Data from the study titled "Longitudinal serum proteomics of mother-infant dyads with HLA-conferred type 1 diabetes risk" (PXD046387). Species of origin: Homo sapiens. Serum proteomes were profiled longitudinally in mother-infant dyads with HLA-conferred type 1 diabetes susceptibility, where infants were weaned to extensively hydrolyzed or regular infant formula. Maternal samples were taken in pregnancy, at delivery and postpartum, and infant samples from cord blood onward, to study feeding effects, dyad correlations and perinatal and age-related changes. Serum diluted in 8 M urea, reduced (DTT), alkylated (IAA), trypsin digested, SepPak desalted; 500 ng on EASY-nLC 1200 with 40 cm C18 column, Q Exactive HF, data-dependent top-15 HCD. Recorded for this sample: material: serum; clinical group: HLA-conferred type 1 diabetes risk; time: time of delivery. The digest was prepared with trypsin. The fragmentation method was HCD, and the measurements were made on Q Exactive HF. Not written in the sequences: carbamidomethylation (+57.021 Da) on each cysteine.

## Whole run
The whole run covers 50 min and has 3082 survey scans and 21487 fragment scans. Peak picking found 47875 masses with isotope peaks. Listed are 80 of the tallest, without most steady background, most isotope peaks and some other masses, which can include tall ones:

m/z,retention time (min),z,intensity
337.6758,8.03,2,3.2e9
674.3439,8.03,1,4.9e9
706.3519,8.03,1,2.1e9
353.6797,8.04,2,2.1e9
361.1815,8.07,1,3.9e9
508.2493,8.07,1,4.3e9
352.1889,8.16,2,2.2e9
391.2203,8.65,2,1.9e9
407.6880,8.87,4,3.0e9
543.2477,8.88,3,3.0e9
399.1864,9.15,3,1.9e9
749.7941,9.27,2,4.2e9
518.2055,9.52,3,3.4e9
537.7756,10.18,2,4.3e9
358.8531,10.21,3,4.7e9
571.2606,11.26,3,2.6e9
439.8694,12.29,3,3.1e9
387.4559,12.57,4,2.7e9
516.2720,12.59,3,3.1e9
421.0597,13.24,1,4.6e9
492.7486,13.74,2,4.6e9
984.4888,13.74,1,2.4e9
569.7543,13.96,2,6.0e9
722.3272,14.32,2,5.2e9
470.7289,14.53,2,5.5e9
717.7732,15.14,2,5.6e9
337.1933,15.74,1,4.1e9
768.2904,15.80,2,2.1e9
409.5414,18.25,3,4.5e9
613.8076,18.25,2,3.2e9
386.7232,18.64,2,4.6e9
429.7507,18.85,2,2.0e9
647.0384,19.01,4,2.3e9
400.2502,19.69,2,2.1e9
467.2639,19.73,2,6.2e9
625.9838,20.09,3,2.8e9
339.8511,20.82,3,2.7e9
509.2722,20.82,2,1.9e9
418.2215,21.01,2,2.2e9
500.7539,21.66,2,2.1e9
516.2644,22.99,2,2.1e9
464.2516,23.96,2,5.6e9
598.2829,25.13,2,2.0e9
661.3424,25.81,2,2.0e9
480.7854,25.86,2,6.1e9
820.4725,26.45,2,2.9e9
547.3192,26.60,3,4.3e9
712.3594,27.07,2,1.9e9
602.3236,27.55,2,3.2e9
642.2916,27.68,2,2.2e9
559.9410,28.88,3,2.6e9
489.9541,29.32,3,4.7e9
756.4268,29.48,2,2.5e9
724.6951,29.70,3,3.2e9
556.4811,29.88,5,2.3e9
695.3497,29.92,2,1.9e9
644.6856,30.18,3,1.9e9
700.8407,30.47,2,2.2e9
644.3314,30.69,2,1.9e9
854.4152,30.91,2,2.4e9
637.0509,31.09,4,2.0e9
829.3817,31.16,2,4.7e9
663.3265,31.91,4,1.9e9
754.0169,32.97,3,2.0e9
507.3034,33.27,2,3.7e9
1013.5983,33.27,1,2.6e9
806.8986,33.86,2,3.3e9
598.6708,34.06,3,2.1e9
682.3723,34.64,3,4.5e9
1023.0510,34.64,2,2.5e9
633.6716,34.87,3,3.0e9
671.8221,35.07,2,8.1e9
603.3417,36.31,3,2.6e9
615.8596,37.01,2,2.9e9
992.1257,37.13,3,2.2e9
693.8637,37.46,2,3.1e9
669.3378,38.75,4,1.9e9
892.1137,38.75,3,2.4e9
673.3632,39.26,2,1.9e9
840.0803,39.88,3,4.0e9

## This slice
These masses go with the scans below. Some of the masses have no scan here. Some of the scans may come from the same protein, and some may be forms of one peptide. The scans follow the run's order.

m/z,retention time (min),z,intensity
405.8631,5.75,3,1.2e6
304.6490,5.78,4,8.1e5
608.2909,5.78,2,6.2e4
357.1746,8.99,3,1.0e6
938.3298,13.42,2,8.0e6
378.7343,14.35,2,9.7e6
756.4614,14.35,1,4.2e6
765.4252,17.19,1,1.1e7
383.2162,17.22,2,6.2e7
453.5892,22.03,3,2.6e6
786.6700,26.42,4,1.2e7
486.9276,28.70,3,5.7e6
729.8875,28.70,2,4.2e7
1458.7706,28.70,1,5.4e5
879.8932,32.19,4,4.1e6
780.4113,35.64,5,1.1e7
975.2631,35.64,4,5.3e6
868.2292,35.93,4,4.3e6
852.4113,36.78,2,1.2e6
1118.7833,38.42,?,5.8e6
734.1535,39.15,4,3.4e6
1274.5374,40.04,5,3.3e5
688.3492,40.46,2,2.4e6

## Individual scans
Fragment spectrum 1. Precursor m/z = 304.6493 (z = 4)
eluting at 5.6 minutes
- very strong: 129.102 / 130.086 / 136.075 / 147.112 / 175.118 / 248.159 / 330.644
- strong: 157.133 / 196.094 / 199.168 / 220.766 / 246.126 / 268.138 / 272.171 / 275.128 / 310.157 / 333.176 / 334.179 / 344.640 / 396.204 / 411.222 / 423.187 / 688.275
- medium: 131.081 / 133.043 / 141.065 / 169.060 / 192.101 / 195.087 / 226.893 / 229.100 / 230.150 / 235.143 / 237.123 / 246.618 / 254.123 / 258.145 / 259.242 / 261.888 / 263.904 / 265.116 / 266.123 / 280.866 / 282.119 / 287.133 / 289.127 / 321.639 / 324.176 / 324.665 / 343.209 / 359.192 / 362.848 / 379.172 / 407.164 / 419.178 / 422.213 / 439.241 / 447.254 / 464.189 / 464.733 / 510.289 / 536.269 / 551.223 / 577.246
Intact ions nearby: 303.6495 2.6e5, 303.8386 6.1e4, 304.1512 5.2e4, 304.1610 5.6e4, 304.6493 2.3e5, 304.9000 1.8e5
Top hit: EGTHGSHVYTK
P(correct): 99%
From: Pregnancy zone protein (PZP, P20742)
Marked peaks:
  129.102 y1-H2O
  130.086 y1-NH3
  136.075 immonium Y
  147.112 y1
  169.060 b2-H2O
  230.150 y2-H2O
  248.159 y2
  282.119 HGS internal
  310.157 y8 3+
  324.176 y5 2+
  344.640 b7-H2O 2+
  362.848 y10 3+
  396.204 y7 2+
  407.164 b4-H2O
  411.222 y3
  419.178 HGSH internal
  464.189 b5-H2O
  464.733 y8 2+
  510.289 y4
  551.223 b6-H2O
  688.275 b7-H2O

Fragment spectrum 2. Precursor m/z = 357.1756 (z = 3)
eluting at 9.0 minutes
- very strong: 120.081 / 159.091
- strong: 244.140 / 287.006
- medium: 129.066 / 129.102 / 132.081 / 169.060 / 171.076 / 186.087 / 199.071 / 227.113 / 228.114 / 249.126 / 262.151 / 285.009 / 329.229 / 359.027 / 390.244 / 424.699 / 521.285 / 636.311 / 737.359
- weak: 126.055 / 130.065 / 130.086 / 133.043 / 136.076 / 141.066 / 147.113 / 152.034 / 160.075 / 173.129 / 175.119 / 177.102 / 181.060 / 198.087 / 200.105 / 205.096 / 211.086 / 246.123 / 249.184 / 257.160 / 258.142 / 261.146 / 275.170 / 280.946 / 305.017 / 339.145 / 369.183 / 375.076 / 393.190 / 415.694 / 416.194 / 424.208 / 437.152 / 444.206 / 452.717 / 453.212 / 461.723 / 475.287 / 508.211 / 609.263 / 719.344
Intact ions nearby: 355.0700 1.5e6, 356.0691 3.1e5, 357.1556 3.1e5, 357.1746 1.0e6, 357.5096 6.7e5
Top hit: FGQTDMSRK
P(correct): 99%
From: C-reactive protein (CRP, P02741)
Marked peaks:
  120.081 immonium F
  129.102 y1-H2O
  130.086 y1-NH3
  147.113 y1
  177.102 a2
  205.096 b2
  261.146 y4 2+
  369.183 y6 2+
  390.244 y3
  416.194 b4-H2O
  424.208 y7-H2O 2+
  424.699 y7-NH3 2+
  452.717 y8-H2O 2+
  453.212 y8-NH3 2+
  461.723 y8 2+
  521.285 y4
  636.311 y5
  719.344 y6-H2O
  737.359 y6

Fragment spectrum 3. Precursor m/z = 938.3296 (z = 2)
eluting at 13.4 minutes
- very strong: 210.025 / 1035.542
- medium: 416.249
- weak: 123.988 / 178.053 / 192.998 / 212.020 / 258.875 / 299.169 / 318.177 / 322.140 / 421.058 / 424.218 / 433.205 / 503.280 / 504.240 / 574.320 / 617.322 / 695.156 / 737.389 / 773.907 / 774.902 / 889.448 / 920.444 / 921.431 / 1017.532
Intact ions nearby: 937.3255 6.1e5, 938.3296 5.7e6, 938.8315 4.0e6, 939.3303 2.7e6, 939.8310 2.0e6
Top hit: none found

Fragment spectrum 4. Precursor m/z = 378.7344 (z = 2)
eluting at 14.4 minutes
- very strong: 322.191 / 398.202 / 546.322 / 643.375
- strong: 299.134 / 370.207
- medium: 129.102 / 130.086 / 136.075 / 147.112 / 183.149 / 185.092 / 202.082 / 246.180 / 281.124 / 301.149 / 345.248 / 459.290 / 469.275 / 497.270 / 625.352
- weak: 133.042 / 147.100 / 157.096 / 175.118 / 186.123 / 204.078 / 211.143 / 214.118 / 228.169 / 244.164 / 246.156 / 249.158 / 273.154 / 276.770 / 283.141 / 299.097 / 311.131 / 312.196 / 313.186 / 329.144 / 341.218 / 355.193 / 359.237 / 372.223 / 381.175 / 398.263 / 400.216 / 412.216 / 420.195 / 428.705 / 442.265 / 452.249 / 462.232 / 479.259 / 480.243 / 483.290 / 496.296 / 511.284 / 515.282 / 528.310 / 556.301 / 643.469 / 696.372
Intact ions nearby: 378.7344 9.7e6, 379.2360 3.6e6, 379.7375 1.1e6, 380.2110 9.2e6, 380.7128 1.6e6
Top hit: LPSNVVK
P(correct): 99%
From: Pregnancy zone protein (PZP, P20742)
Marked peaks:
  129.102 y1-H2O
  130.086 y1-NH3
  147.112 y1
  157.096 PS-CO internal
  183.149 a2
  185.092 PS internal
  186.123 NV-CO internal
  202.082 SN internal
  211.143 b2
  214.118 NV internal
  228.169 y2-H2O
  246.180 y2
  281.124 PSN-H2O internal
  283.141 SNV-H2O internal
  299.134 PSN internal
  301.149 SNV internal
  313.186 y6-H2O 2+
  322.191 y6 2+
  345.248 y3
  398.202 PSNV internal
  400.216 SNVV internal
  412.216 b4
  442.265 y4-NH3
  459.290 y4
  483.290 a5
  497.270 PSNVV internal
  511.284 b5
  528.310 y5-H2O
  546.322 y5
  643.375 y6

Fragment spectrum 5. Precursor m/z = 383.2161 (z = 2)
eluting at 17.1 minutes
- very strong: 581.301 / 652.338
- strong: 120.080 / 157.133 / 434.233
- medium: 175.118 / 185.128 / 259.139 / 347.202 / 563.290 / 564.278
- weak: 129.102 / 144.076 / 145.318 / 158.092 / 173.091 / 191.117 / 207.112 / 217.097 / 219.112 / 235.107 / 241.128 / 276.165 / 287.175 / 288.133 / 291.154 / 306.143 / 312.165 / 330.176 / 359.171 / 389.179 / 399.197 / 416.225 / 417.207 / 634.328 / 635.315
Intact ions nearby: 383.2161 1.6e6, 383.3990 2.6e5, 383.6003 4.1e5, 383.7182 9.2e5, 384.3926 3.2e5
Top hit: IAFSATR
P(correct): 99%
From: Complement C1q subcomponent subunit B (C1QB, P02746)
Marked peaks:
  120.080 immonium F
  157.133 a2
  158.092 y1-NH3
  173.091 AT internal
  175.118 y1
  185.128 b2
  191.117 AF-CO internal
  207.112 FS-CO internal
  217.097 FS-H2O internal
  219.112 AF internal
  235.107 FS internal
  259.139 y2-NH3
  276.165 y2
  288.133 AFS-H2O internal
  291.154 y5 2+
  306.143 AFS internal
  330.176 y3-NH3
  347.202 y3
  416.225 y4-H2O
  417.207 y4-NH3
  434.233 y4
  563.290 y5-H2O
  564.278 y5-NH3
  581.301 y5
  634.328 y6-H2O
  635.315 y6-NH3
  652.338 y6

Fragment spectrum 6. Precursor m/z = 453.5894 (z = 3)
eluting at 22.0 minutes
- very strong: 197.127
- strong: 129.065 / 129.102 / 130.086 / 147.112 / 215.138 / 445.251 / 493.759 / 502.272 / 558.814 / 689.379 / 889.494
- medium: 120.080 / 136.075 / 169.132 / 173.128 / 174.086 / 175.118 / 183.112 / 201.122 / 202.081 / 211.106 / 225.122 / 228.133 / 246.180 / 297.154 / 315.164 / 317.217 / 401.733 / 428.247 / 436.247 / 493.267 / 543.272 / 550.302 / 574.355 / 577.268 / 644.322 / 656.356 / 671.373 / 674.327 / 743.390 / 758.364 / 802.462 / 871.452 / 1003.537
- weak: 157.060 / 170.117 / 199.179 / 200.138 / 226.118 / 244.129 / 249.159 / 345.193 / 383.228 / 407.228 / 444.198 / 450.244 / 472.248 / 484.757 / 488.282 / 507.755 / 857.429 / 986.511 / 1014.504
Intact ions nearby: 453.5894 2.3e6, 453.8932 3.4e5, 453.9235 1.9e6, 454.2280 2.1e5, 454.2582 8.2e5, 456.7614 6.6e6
Top hit: EILNSLDKEAVK
P(correct): 99%
From: Pregnancy zone protein (PZP, P20742)
Marked peaks:
  129.102 y1-H2O
  130.086 y1-NH3
  147.112 y1
  173.128 SL-CO internal
  174.086 NS-CO internal
  183.112 SL-H2O internal
  200.138 LN-CO internal
  201.122 SL internal
  202.081 NS internal
  215.138 a2
  225.122 b2-H2O
  228.133 LN internal
  244.129 DK internal
  246.180 y2
  297.154 LNS-H2O internal
  315.164 LNS internal
  317.217 y3
  345.193 y6 2+
  401.733 y7 2+
  428.247 y4-H2O
  436.247 y8-H2O 2+
  445.251 y8 2+
  493.267 y9-H2O 2+
  493.759 y9-NH3 2+
  502.272 y9 2+
  550.302 y10-NH3 2+
  558.814 y10 2+
  574.355 y5
  671.373 y6-H2O
  689.379 y6
  802.462 y7
  889.494 y8
  986.511 y9-NH3
  1003.537 y9

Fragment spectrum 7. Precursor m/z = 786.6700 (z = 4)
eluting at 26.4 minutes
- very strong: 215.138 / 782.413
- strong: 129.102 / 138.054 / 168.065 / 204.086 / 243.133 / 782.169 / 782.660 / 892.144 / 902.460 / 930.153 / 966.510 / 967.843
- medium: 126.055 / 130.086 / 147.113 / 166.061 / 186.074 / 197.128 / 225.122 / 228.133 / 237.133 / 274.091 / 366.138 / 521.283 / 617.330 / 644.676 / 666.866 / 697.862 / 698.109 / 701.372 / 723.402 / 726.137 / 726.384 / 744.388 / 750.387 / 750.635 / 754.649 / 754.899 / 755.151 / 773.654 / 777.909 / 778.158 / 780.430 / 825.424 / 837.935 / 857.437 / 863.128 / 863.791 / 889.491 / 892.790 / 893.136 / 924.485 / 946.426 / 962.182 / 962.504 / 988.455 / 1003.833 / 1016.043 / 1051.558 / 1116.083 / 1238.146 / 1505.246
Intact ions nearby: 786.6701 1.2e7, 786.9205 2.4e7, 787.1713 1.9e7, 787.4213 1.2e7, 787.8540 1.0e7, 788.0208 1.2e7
Top hit: EILNSLDKEAVKEDNLVHWERPQRPK
P(correct): 99%
From: Pregnancy zone protein (PZP, P20742)
Marked peaks:
  129.102 y1-H2O
  130.086 y1-NH3
  147.113 y1
  215.138 a2
  225.122 b2-H2O
  228.133 LN internal
  237.133 VH internal
  243.133 b2
  617.330 y9 2+
  644.676 y15 3+
  666.866 y10 2+
  697.862 y23 4+
  698.109 y23 4+ isotope
  701.372 y17 3+
  723.402 y11 2+
  726.137 y24 4+
  726.384 b13-H2O 2+
  744.388 y18 3+
  780.430 y12 2+
  782.169 precursor-H2O 4+
  782.413 precursor-NH3 4+
  782.660 precursor-NH3 4+ isotope
  825.424 y20 3+
  837.935 y13 2+
  863.128 y21 3+
  892.144 y22 3+
  902.460 y14 2+
  930.153 y23 3+
  966.510 y15 2+
  967.843 y24 3+
  1016.043 y16 2+
  1051.558 y17 2+
  1116.083 y18 2+

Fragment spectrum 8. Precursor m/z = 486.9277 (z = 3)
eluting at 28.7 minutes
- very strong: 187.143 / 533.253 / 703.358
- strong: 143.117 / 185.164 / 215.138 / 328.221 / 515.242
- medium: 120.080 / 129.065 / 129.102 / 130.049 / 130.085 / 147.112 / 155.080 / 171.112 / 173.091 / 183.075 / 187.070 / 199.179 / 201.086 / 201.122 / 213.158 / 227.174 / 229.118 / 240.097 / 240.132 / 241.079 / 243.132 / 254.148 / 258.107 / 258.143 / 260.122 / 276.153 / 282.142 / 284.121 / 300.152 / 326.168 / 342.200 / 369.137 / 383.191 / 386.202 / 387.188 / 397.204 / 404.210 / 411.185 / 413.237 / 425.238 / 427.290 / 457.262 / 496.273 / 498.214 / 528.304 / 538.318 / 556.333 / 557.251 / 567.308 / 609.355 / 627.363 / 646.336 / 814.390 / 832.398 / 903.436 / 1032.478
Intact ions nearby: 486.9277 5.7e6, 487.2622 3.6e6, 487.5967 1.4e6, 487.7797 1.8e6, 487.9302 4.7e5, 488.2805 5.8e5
Top hit: TLLVEAEGIEQEK
P(correct): 99%
From: Pregnancy zone protein (PZP, P20742)
Marked peaks:
  129.102 y1-H2O
  130.085 y1-NH3
  143.117 GI-CO internal
  147.112 y1
  171.112 GI internal
  173.091 EA-CO internal
  183.075 EA-H2O internal
  185.164 LV-CO internal
  187.070 EG internal
  187.143 a2
  199.179 LL-CO internal
  201.086 EA internal
  201.122 VE-CO internal
  213.158 LV internal
  215.138 b2
  227.174 LL internal
  229.118 VE internal
  240.097 EQ-H2O internal
  243.132 IE internal
  258.107 EQ internal
  258.143 y2-H2O
  276.153 y2
  282.142 VEA-H2O internal
  300.152 VEA internal
  328.221 b3
  342.200 LVE internal
  386.202 y3-H2O
  387.188 y3-NH3
  404.210 y3
  413.237 LVEA internal
  427.290 b4
  515.242 y4-H2O
  533.253 y4
  538.318 b5-H2O
  556.333 b5
  609.355 b6-H2O
  627.363 b6
  646.336 y5
  703.358 y6
  814.390 y7-H2O
  832.398 y7
  903.436 y8
  1032.478 y9

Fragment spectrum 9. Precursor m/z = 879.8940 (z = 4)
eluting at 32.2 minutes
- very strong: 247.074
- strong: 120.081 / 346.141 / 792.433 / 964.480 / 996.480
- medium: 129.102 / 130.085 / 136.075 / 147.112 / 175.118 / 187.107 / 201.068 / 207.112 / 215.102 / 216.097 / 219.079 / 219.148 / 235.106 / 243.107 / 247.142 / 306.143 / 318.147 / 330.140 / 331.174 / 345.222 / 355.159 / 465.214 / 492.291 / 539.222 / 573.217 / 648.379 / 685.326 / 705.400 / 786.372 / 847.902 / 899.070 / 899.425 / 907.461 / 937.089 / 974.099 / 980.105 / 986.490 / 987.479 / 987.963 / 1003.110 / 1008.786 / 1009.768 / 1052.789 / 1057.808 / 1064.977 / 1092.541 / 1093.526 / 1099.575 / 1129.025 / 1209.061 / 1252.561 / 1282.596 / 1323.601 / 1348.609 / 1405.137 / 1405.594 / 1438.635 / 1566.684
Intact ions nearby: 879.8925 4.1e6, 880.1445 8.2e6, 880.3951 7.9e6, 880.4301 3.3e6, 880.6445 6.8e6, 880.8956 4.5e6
Top hit: MDVFSQNMFCAGHPSLKQDACQGDSGGVFAVR
P(correct): 99%
From: Complement C1r subcomponent (C1R, P00736)
Marked peaks:
  120.081 immonium F
  175.118 y1
  187.107 DV-CO internal
  207.112 FS-CO internal
  215.102 DV internal
  216.097 SQ internal
  219.079 a2
  219.148 VF-CO internal
  235.106 FS internal
  243.107 QN internal
  247.074 b2
  247.142 VF internal
  318.147 a3
  330.140 SQN internal
  345.222 y3
  346.141 b3
  492.291 y4
  648.379 y6
  705.400 y7
  792.433 y8
  847.902 y16 2+
  899.070 y25 3+
  907.461 y9
  937.089 y26 3+
  964.480 y10
  987.479 y19-H2O 2+
  987.963 y19-NH3 2+
  996.480 y19 2+
  1008.786 y28 3+
  1057.808 y29 3+
  1092.541 y11
  1093.526 y21 2+
  1129.025 y22 2+
  1209.061 y23 2+
  1252.561 y12
  1282.596 y24 2+
  1323.601 y13
  1405.137 y26 2+
  1438.635 y14
  1566.684 y15

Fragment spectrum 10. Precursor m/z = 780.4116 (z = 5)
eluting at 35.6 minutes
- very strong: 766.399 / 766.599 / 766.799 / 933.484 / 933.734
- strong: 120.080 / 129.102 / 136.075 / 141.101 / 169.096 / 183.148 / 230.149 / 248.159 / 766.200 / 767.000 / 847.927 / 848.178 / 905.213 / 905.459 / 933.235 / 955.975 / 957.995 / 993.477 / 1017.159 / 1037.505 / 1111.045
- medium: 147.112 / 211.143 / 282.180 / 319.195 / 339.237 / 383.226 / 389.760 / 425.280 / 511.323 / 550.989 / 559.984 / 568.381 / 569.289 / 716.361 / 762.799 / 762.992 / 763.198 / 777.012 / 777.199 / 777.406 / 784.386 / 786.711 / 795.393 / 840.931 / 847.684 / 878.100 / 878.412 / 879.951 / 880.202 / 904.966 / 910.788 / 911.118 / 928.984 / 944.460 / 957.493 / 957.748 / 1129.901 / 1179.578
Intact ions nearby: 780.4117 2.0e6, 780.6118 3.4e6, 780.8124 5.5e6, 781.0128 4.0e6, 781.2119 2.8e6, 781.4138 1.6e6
Top hit: APLTKPLKAFTVCLHFYTELSSTRGYSIFSYATK
P(correct): 99%
From: C-reactive protein (CRP, P02741)
Marked peaks:
  120.080 immonium F
  129.102 y1-H2O
  136.075 immonium Y
  141.101 a2
  147.112 y1
  169.096 b2
  230.149 y2-H2O
  248.159 y2
  282.180 b3
  319.195 y3
  339.237 KPL internal
  383.226 b4
  425.280 b8 2+
  511.323 b5
  559.984 b15 3+
  569.289 y5
  716.361 y6
  766.200 y33 5+
  766.399 y33 5+ isotope
  766.599 y33 5+ 2nd isotope
  766.799 y33 5+ 3rd isotope
  777.012 precursor-NH3 5+
  784.386 y14 2+
  786.711 y20 3+
  840.931 y15 2+
  905.459 y16 2+
  910.788 y23 3+
  911.118 y23 3+ isotope
  944.460 y24 3+
  955.975 y17 2+
  993.477 y25 3+
  1017.159 y26 3+
  1037.505 y18 2+
  1111.045 y19 2+
  1129.901 y29 3+
  1179.578 y20 2+

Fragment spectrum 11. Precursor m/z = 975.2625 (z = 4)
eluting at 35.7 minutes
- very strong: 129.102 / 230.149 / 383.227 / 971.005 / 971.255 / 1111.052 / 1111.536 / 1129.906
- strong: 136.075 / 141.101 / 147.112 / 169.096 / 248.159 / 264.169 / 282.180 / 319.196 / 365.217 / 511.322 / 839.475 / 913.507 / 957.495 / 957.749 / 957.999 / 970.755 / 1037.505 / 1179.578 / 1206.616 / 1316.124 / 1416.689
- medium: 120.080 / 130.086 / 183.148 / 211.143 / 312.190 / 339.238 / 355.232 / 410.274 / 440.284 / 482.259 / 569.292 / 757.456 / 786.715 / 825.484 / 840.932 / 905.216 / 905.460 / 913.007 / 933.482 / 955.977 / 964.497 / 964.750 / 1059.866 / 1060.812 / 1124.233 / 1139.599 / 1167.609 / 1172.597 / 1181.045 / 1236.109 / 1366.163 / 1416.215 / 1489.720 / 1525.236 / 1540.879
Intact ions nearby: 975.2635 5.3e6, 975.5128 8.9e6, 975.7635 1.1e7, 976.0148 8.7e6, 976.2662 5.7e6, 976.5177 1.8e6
The same neutral mass as scan 10, at another charge and at about the same time. Recurring here: that scan's y15 2+, y16 2+, y17 2+, y18 2+, y19 2+, y20 2+, y20 3+ and y29 3+.
Top hit: APLTKPLKAFTVCLHFYTELSSTRGYSIFSYATK
P(correct): 98%
From: C-reactive protein (CRP, P02741)
Marked peaks:
  120.080 immonium F
  129.102 y1-H2O
  130.086 y1-NH3
  136.075 immonium Y
  141.101 a2
  147.112 y1
  169.096 b2
  183.148 PL-CO internal
  211.143 PL internal
  230.149 y2-H2O
  248.159 y2
  264.169 b3-H2O
  282.180 b3
  312.190 PLT internal
  319.196 y3
  339.238 KPL internal
  355.232 a4
  365.217 b4-H2O
  383.227 b4
  410.274 PLKA internal
  440.284 PLTK internal
  482.259 y4
  511.322 b5
  569.292 y5
  786.715 y20 3+
  839.475 b15 2+
  840.932 y15 2+
  905.460 y16 2+
  913.007 b16 2+
  913.507 b16 2+ isotope
  955.977 y17 2+
  957.495 y33 4+
  957.749 y33 4+ isotope
  957.999 y33 4+ 2nd isotope
  970.755 precursor-H2O 4+
  971.005 precursor-NH3 4+
  971.255 precursor-NH3 4+ isotope
  1037.505 y18 2+
  1059.866 y27 3+
  1111.052 y19 2+
  1129.906 y29 3+
  1139.599 b30 3+
  1172.597 y30 3+
  1179.578 y20 2+
  1236.109 y21 2+
  1316.124 y22 2+
  1489.720 y25 2+
  1525.236 y26 2+
  1540.879 b14

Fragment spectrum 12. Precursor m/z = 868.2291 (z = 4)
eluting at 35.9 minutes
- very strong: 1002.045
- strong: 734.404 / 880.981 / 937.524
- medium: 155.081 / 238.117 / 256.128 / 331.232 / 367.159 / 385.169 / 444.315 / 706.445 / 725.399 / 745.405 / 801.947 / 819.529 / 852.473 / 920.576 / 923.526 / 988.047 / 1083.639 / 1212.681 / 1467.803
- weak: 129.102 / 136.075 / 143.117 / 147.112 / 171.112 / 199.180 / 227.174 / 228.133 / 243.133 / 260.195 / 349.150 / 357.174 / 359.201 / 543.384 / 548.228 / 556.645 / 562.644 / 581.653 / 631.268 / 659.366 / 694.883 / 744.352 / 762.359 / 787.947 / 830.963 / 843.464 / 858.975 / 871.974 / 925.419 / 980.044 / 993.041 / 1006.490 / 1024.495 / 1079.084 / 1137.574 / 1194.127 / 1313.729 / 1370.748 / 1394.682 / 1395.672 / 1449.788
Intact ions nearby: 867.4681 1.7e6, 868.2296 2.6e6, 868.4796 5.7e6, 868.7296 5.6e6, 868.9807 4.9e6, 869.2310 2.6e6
Top hit: EVVPRPRPGVTEATITGLEPGTEYTIYVIALK
P(correct): 99%
From: Fibronectin (FN1, P02751)
Marked peaks:
  129.102 y1-H2O
  136.075 immonium Y
  143.117 GL-CO internal
  147.112 y1
  155.081 PG internal
  171.112 GL internal
  238.117 PGT-H2O internal
  243.133 LE internal
  256.128 PGT internal
  260.195 y2
  331.232 y3
  385.169 EPGT internal
  444.315 y4
  543.384 y5
  548.228 PGTEY internal
  659.366 b12 2+
  694.883 b13 2+
  706.445 y6
  725.399 y13-H2O 2+
  734.404 y13 2+
  745.405 b14 2+
  801.947 b15 2+
  819.529 y7
  843.464 b16-H2O 2+
  852.473 b16 2+
  871.974 b17-H2O 2+
  880.981 b17 2+
  920.576 y8
  937.524 b18 2+
  993.041 b19-H2O 2+
  1002.045 b19 2+
  1079.084 b21 2+
  1083.639 y9
  1194.127 b23 2+
  1212.681 y10
  1313.729 y11
  1370.748 y12
  1449.788 y13-H2O
  1467.803 y13

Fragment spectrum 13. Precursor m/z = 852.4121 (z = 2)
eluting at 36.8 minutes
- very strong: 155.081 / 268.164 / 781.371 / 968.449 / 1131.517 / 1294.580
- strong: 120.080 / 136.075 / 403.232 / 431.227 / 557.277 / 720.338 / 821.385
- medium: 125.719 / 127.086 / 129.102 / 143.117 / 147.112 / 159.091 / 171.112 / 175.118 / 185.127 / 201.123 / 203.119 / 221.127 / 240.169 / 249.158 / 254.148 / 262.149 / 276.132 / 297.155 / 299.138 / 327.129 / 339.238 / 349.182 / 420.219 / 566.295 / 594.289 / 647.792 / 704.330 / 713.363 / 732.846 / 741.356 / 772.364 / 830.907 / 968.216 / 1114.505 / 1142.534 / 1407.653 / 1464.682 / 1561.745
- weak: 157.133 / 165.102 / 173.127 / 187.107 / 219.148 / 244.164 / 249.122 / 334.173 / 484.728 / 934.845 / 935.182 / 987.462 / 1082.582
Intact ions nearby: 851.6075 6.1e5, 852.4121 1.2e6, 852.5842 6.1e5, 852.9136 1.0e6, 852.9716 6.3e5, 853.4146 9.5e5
Top hit: [Carbamyl]-VPGLYYFTYHASSR
P(correct): 85%
From: Complement C1q subcomponent subunit B (C1QB, P02746)
Marked peaks:
  120.080 immonium F
  127.086 PG-CO internal
  136.075 immonium Y
  143.117 GL-CO internal
  155.081 PG internal
  171.112 GL internal
  175.118 y1
  221.127 FT-CO internal
  249.122 FT internal
  262.149 y2
  268.164 PGL internal
  297.155 b3
  299.138 YY-CO internal
  327.129 YY internal
  334.173 GLY internal
  349.182 y3
  420.219 y4
  431.227 PGLY internal
  484.728 y8 2+
  557.277 y5
  594.289 PGLYY internal
  647.792 y10 2+
  704.330 y11 2+
  720.338 y6
  732.846 y12 2+
  741.356 PGLYYF internal
  772.364 y13-H2O 2+
  781.371 y13 2+
  821.385 y7
  968.449 y8
  1131.517 y9
  1294.580 y10
  1407.653 y11
  1464.682 y12
  1561.745 y13

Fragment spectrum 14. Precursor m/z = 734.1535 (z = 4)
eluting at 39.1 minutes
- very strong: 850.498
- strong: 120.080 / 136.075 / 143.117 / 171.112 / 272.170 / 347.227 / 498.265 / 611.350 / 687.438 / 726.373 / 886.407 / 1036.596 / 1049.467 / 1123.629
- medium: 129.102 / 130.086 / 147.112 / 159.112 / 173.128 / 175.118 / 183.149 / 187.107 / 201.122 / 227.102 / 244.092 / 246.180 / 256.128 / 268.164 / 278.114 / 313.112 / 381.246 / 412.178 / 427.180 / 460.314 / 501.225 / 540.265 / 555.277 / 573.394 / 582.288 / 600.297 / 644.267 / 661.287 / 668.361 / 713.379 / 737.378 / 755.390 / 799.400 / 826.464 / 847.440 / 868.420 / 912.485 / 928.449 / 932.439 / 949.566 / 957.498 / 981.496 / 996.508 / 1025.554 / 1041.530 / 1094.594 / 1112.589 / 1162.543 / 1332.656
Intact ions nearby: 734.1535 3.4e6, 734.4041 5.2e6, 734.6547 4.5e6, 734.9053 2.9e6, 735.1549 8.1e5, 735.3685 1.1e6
Top hit: AVDQSVLLMKPEAELSVSSVYNLLTVK
P(correct): 99%
From: Pregnancy zone protein (PZP, P20742)
Marked peaks:
  129.102 y1-H2O
  130.086 y1-NH3
  136.075 immonium Y
  143.117 a2
  147.112 y1
  159.112 SV-CO internal
  171.112 b2
  173.128 LS-CO internal
  187.107 SV internal
  201.122 LS internal
  227.102 PE internal
  244.092 DQ internal
  246.180 y2
  278.114 YN internal
  347.227 y3
  427.180 PEAE internal
  460.314 y4
  501.225 b5
  540.265 PEAEL internal
  573.394 y5
  582.288 b6-H2O
  600.297 b6
  687.438 y6
  713.379 b7
  826.464 b8
  847.440 b16-H2O 2+
  850.498 y7
  949.566 y8
  957.498 b9
  1036.596 y9
  1123.629 y10

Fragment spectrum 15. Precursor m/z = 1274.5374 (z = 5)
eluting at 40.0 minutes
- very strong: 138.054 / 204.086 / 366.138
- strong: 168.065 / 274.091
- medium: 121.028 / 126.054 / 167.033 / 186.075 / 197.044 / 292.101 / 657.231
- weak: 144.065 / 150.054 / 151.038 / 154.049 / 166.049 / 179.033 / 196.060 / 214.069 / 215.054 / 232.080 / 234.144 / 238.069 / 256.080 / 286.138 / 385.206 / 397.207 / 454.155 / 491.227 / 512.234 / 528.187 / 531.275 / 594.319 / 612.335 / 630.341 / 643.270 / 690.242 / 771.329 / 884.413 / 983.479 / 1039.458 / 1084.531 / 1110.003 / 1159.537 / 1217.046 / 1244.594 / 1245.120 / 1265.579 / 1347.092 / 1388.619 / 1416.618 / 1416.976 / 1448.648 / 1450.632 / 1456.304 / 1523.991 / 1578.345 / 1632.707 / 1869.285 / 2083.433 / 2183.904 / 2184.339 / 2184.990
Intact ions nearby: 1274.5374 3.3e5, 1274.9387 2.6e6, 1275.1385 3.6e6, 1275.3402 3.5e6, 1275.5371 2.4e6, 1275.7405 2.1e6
Top hit: TTTVQVPMMHQMEQYYHLVDMELN[Glycan:HexNAc4Hex5NeuAc2]CTVLQMDYSK
P(correct): 90%
From: Thyroxine-binding globulin (SERPINA7, P05543)
Marked peaks:
  138.054 HexNAc fragment
  144.065 HexNAc fragment
  168.065 HexNAc-2H2O
  186.075 HexNAc-H2O
  204.086 HexNAc
  234.144 y2
  274.091 NeuAc-H2O
  286.138 b3-H2O
  292.101 NeuAc
  366.138 HexHexNAc
  385.206 b4-H2O
  397.207 y3
  512.234 y4
  528.187 Hex2HexNAc
  531.275 b5
  612.335 b6-H2O
  630.341 b6
  643.270 y5
  657.231 HexHexNAcNeuAc
  771.329 y6
  884.413 y7
  983.479 y8
  1084.531 y9
  1110.003 b18 2+
  1159.537 b19 2+
  1217.046 b20 2+
  1347.092 b22 2+
  1388.619 Y0 3+
  1456.304 Y1 3+
  1523.991 Y2 3+

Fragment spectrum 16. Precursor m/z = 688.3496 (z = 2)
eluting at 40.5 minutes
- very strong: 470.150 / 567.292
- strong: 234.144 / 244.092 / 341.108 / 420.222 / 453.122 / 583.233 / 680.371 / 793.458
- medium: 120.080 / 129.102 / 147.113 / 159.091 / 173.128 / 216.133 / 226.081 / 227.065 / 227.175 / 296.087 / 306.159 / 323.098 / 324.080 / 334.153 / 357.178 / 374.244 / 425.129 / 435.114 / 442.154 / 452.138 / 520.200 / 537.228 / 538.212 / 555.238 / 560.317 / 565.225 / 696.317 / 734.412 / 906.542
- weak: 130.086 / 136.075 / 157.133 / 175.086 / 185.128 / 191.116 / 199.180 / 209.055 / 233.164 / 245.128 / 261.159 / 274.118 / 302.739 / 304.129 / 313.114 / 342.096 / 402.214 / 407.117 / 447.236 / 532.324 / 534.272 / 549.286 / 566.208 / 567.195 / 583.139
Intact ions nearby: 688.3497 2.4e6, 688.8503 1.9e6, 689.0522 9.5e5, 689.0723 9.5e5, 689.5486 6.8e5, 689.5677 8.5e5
Top hit: [Gln->pyro-Glu]-QDNEILIFWSK
P(correct): 99%
From: C-reactive protein (CRP, P02741)
Marked peaks:
  120.080 immonium F
  129.102 y1-H2O
  130.086 y1-NH3
  147.113 y1
  159.091 immonium W
  199.180 IL-CO internal
  209.055 b2-H2O
  216.133 y2-H2O
  226.081 NE-H2O internal
  227.065 b2
  227.175 IL internal
  233.164 IF-CO internal
  234.144 y2
  244.092 NE internal
  261.159 IF internal
  274.118 WS internal
  306.159 FW-CO internal
  313.114 a3
  323.098 b3-H2O
  324.080 b3-NH3
  334.153 FW internal
  341.108 b3
  357.178 NEI internal
  374.244 LIF internal
  402.214 y3-H2O
  420.222 y3
  442.154 a4
  447.236 IFW internal
  452.138 b4-H2O
  453.122 b4-NH3
  470.150 b4
  534.272 IFWS internal
  555.238 a5
  560.317 LIFW internal
  565.225 b5-H2O
  566.208 b5-NH3
  567.292 y4
  583.233 b5
  680.371 y5
  696.317 b6
  793.458 y6
  906.542 y7

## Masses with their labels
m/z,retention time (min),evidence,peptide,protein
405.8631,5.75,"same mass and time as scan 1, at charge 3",EGTHGSHVYTK,PZP
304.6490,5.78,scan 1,EGTHGSHVYTK,PZP
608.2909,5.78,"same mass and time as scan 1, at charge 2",EGTHGSHVYTK,PZP
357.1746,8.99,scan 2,FGQTDMSRK,CRP
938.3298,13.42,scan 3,not assigned,-
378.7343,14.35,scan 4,LPSNVVK,PZP
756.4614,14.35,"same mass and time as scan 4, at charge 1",LPSNVVK,PZP
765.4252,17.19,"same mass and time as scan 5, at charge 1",IAFSATR,C1QB
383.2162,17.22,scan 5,IAFSATR,C1QB
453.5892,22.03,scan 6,EILNSLDKEAVK,PZP
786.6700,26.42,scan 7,EILNSLDKEAVKEDNLVHWERPQRPK,PZP
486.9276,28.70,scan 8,TLLVEAEGIEQEK,PZP
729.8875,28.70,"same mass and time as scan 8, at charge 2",TLLVEAEGIEQEK,PZP
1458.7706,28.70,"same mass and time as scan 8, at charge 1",TLLVEAEGIEQEK,PZP
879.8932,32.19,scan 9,MDVFSQNMFCAGHPSLKQDACQGDSGGVFAVR,C1R
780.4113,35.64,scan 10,APLTKPLKAFTVCLHFYTELSSTRGYSIFSYATK,CRP
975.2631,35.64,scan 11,APLTKPLKAFTVCLHFYTELSSTRGYSIFSYATK,CRP
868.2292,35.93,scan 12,EVVPRPRPGVTEATITGLEPGTEYTIYVIALK,FN1
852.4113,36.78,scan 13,[Carbamyl]-VPGLYYFTYHASSR,C1QB
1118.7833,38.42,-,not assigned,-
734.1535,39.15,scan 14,AVDQSVLLMKPEAELSVSSVYNLLTVK,PZP
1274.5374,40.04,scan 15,TTTVQVPMMHQMEQYYHLVDMELN[Glycan:HexNAc4Hex5NeuAc2]CTVLQMDYSK,SERPINA7
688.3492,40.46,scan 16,[Gln->pyro-Glu]-QDNEILIFWSK,CRP

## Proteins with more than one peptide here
- Scans 1, 4, 6, 7, 8 and 14: 6 peptides of Pregnancy zone protein (PZP, P20742). These scans cover residues 595-621, 908-920, 941-947, 1143-1153 and 1171-1196 of its 1482 residues.
- Scans 2, 10, 11 and 16: 3 peptides of C-reactive protein (CRP, P02741). These scans cover residues 17-25, 42-75 and 77-87 of its 224 residues.
- Scans 5 and 13: 2 peptides of Complement C1q subcomponent subunit B (C1QB, P02746). These scans cover residues 122-128 and 164-177 of its 253 residues.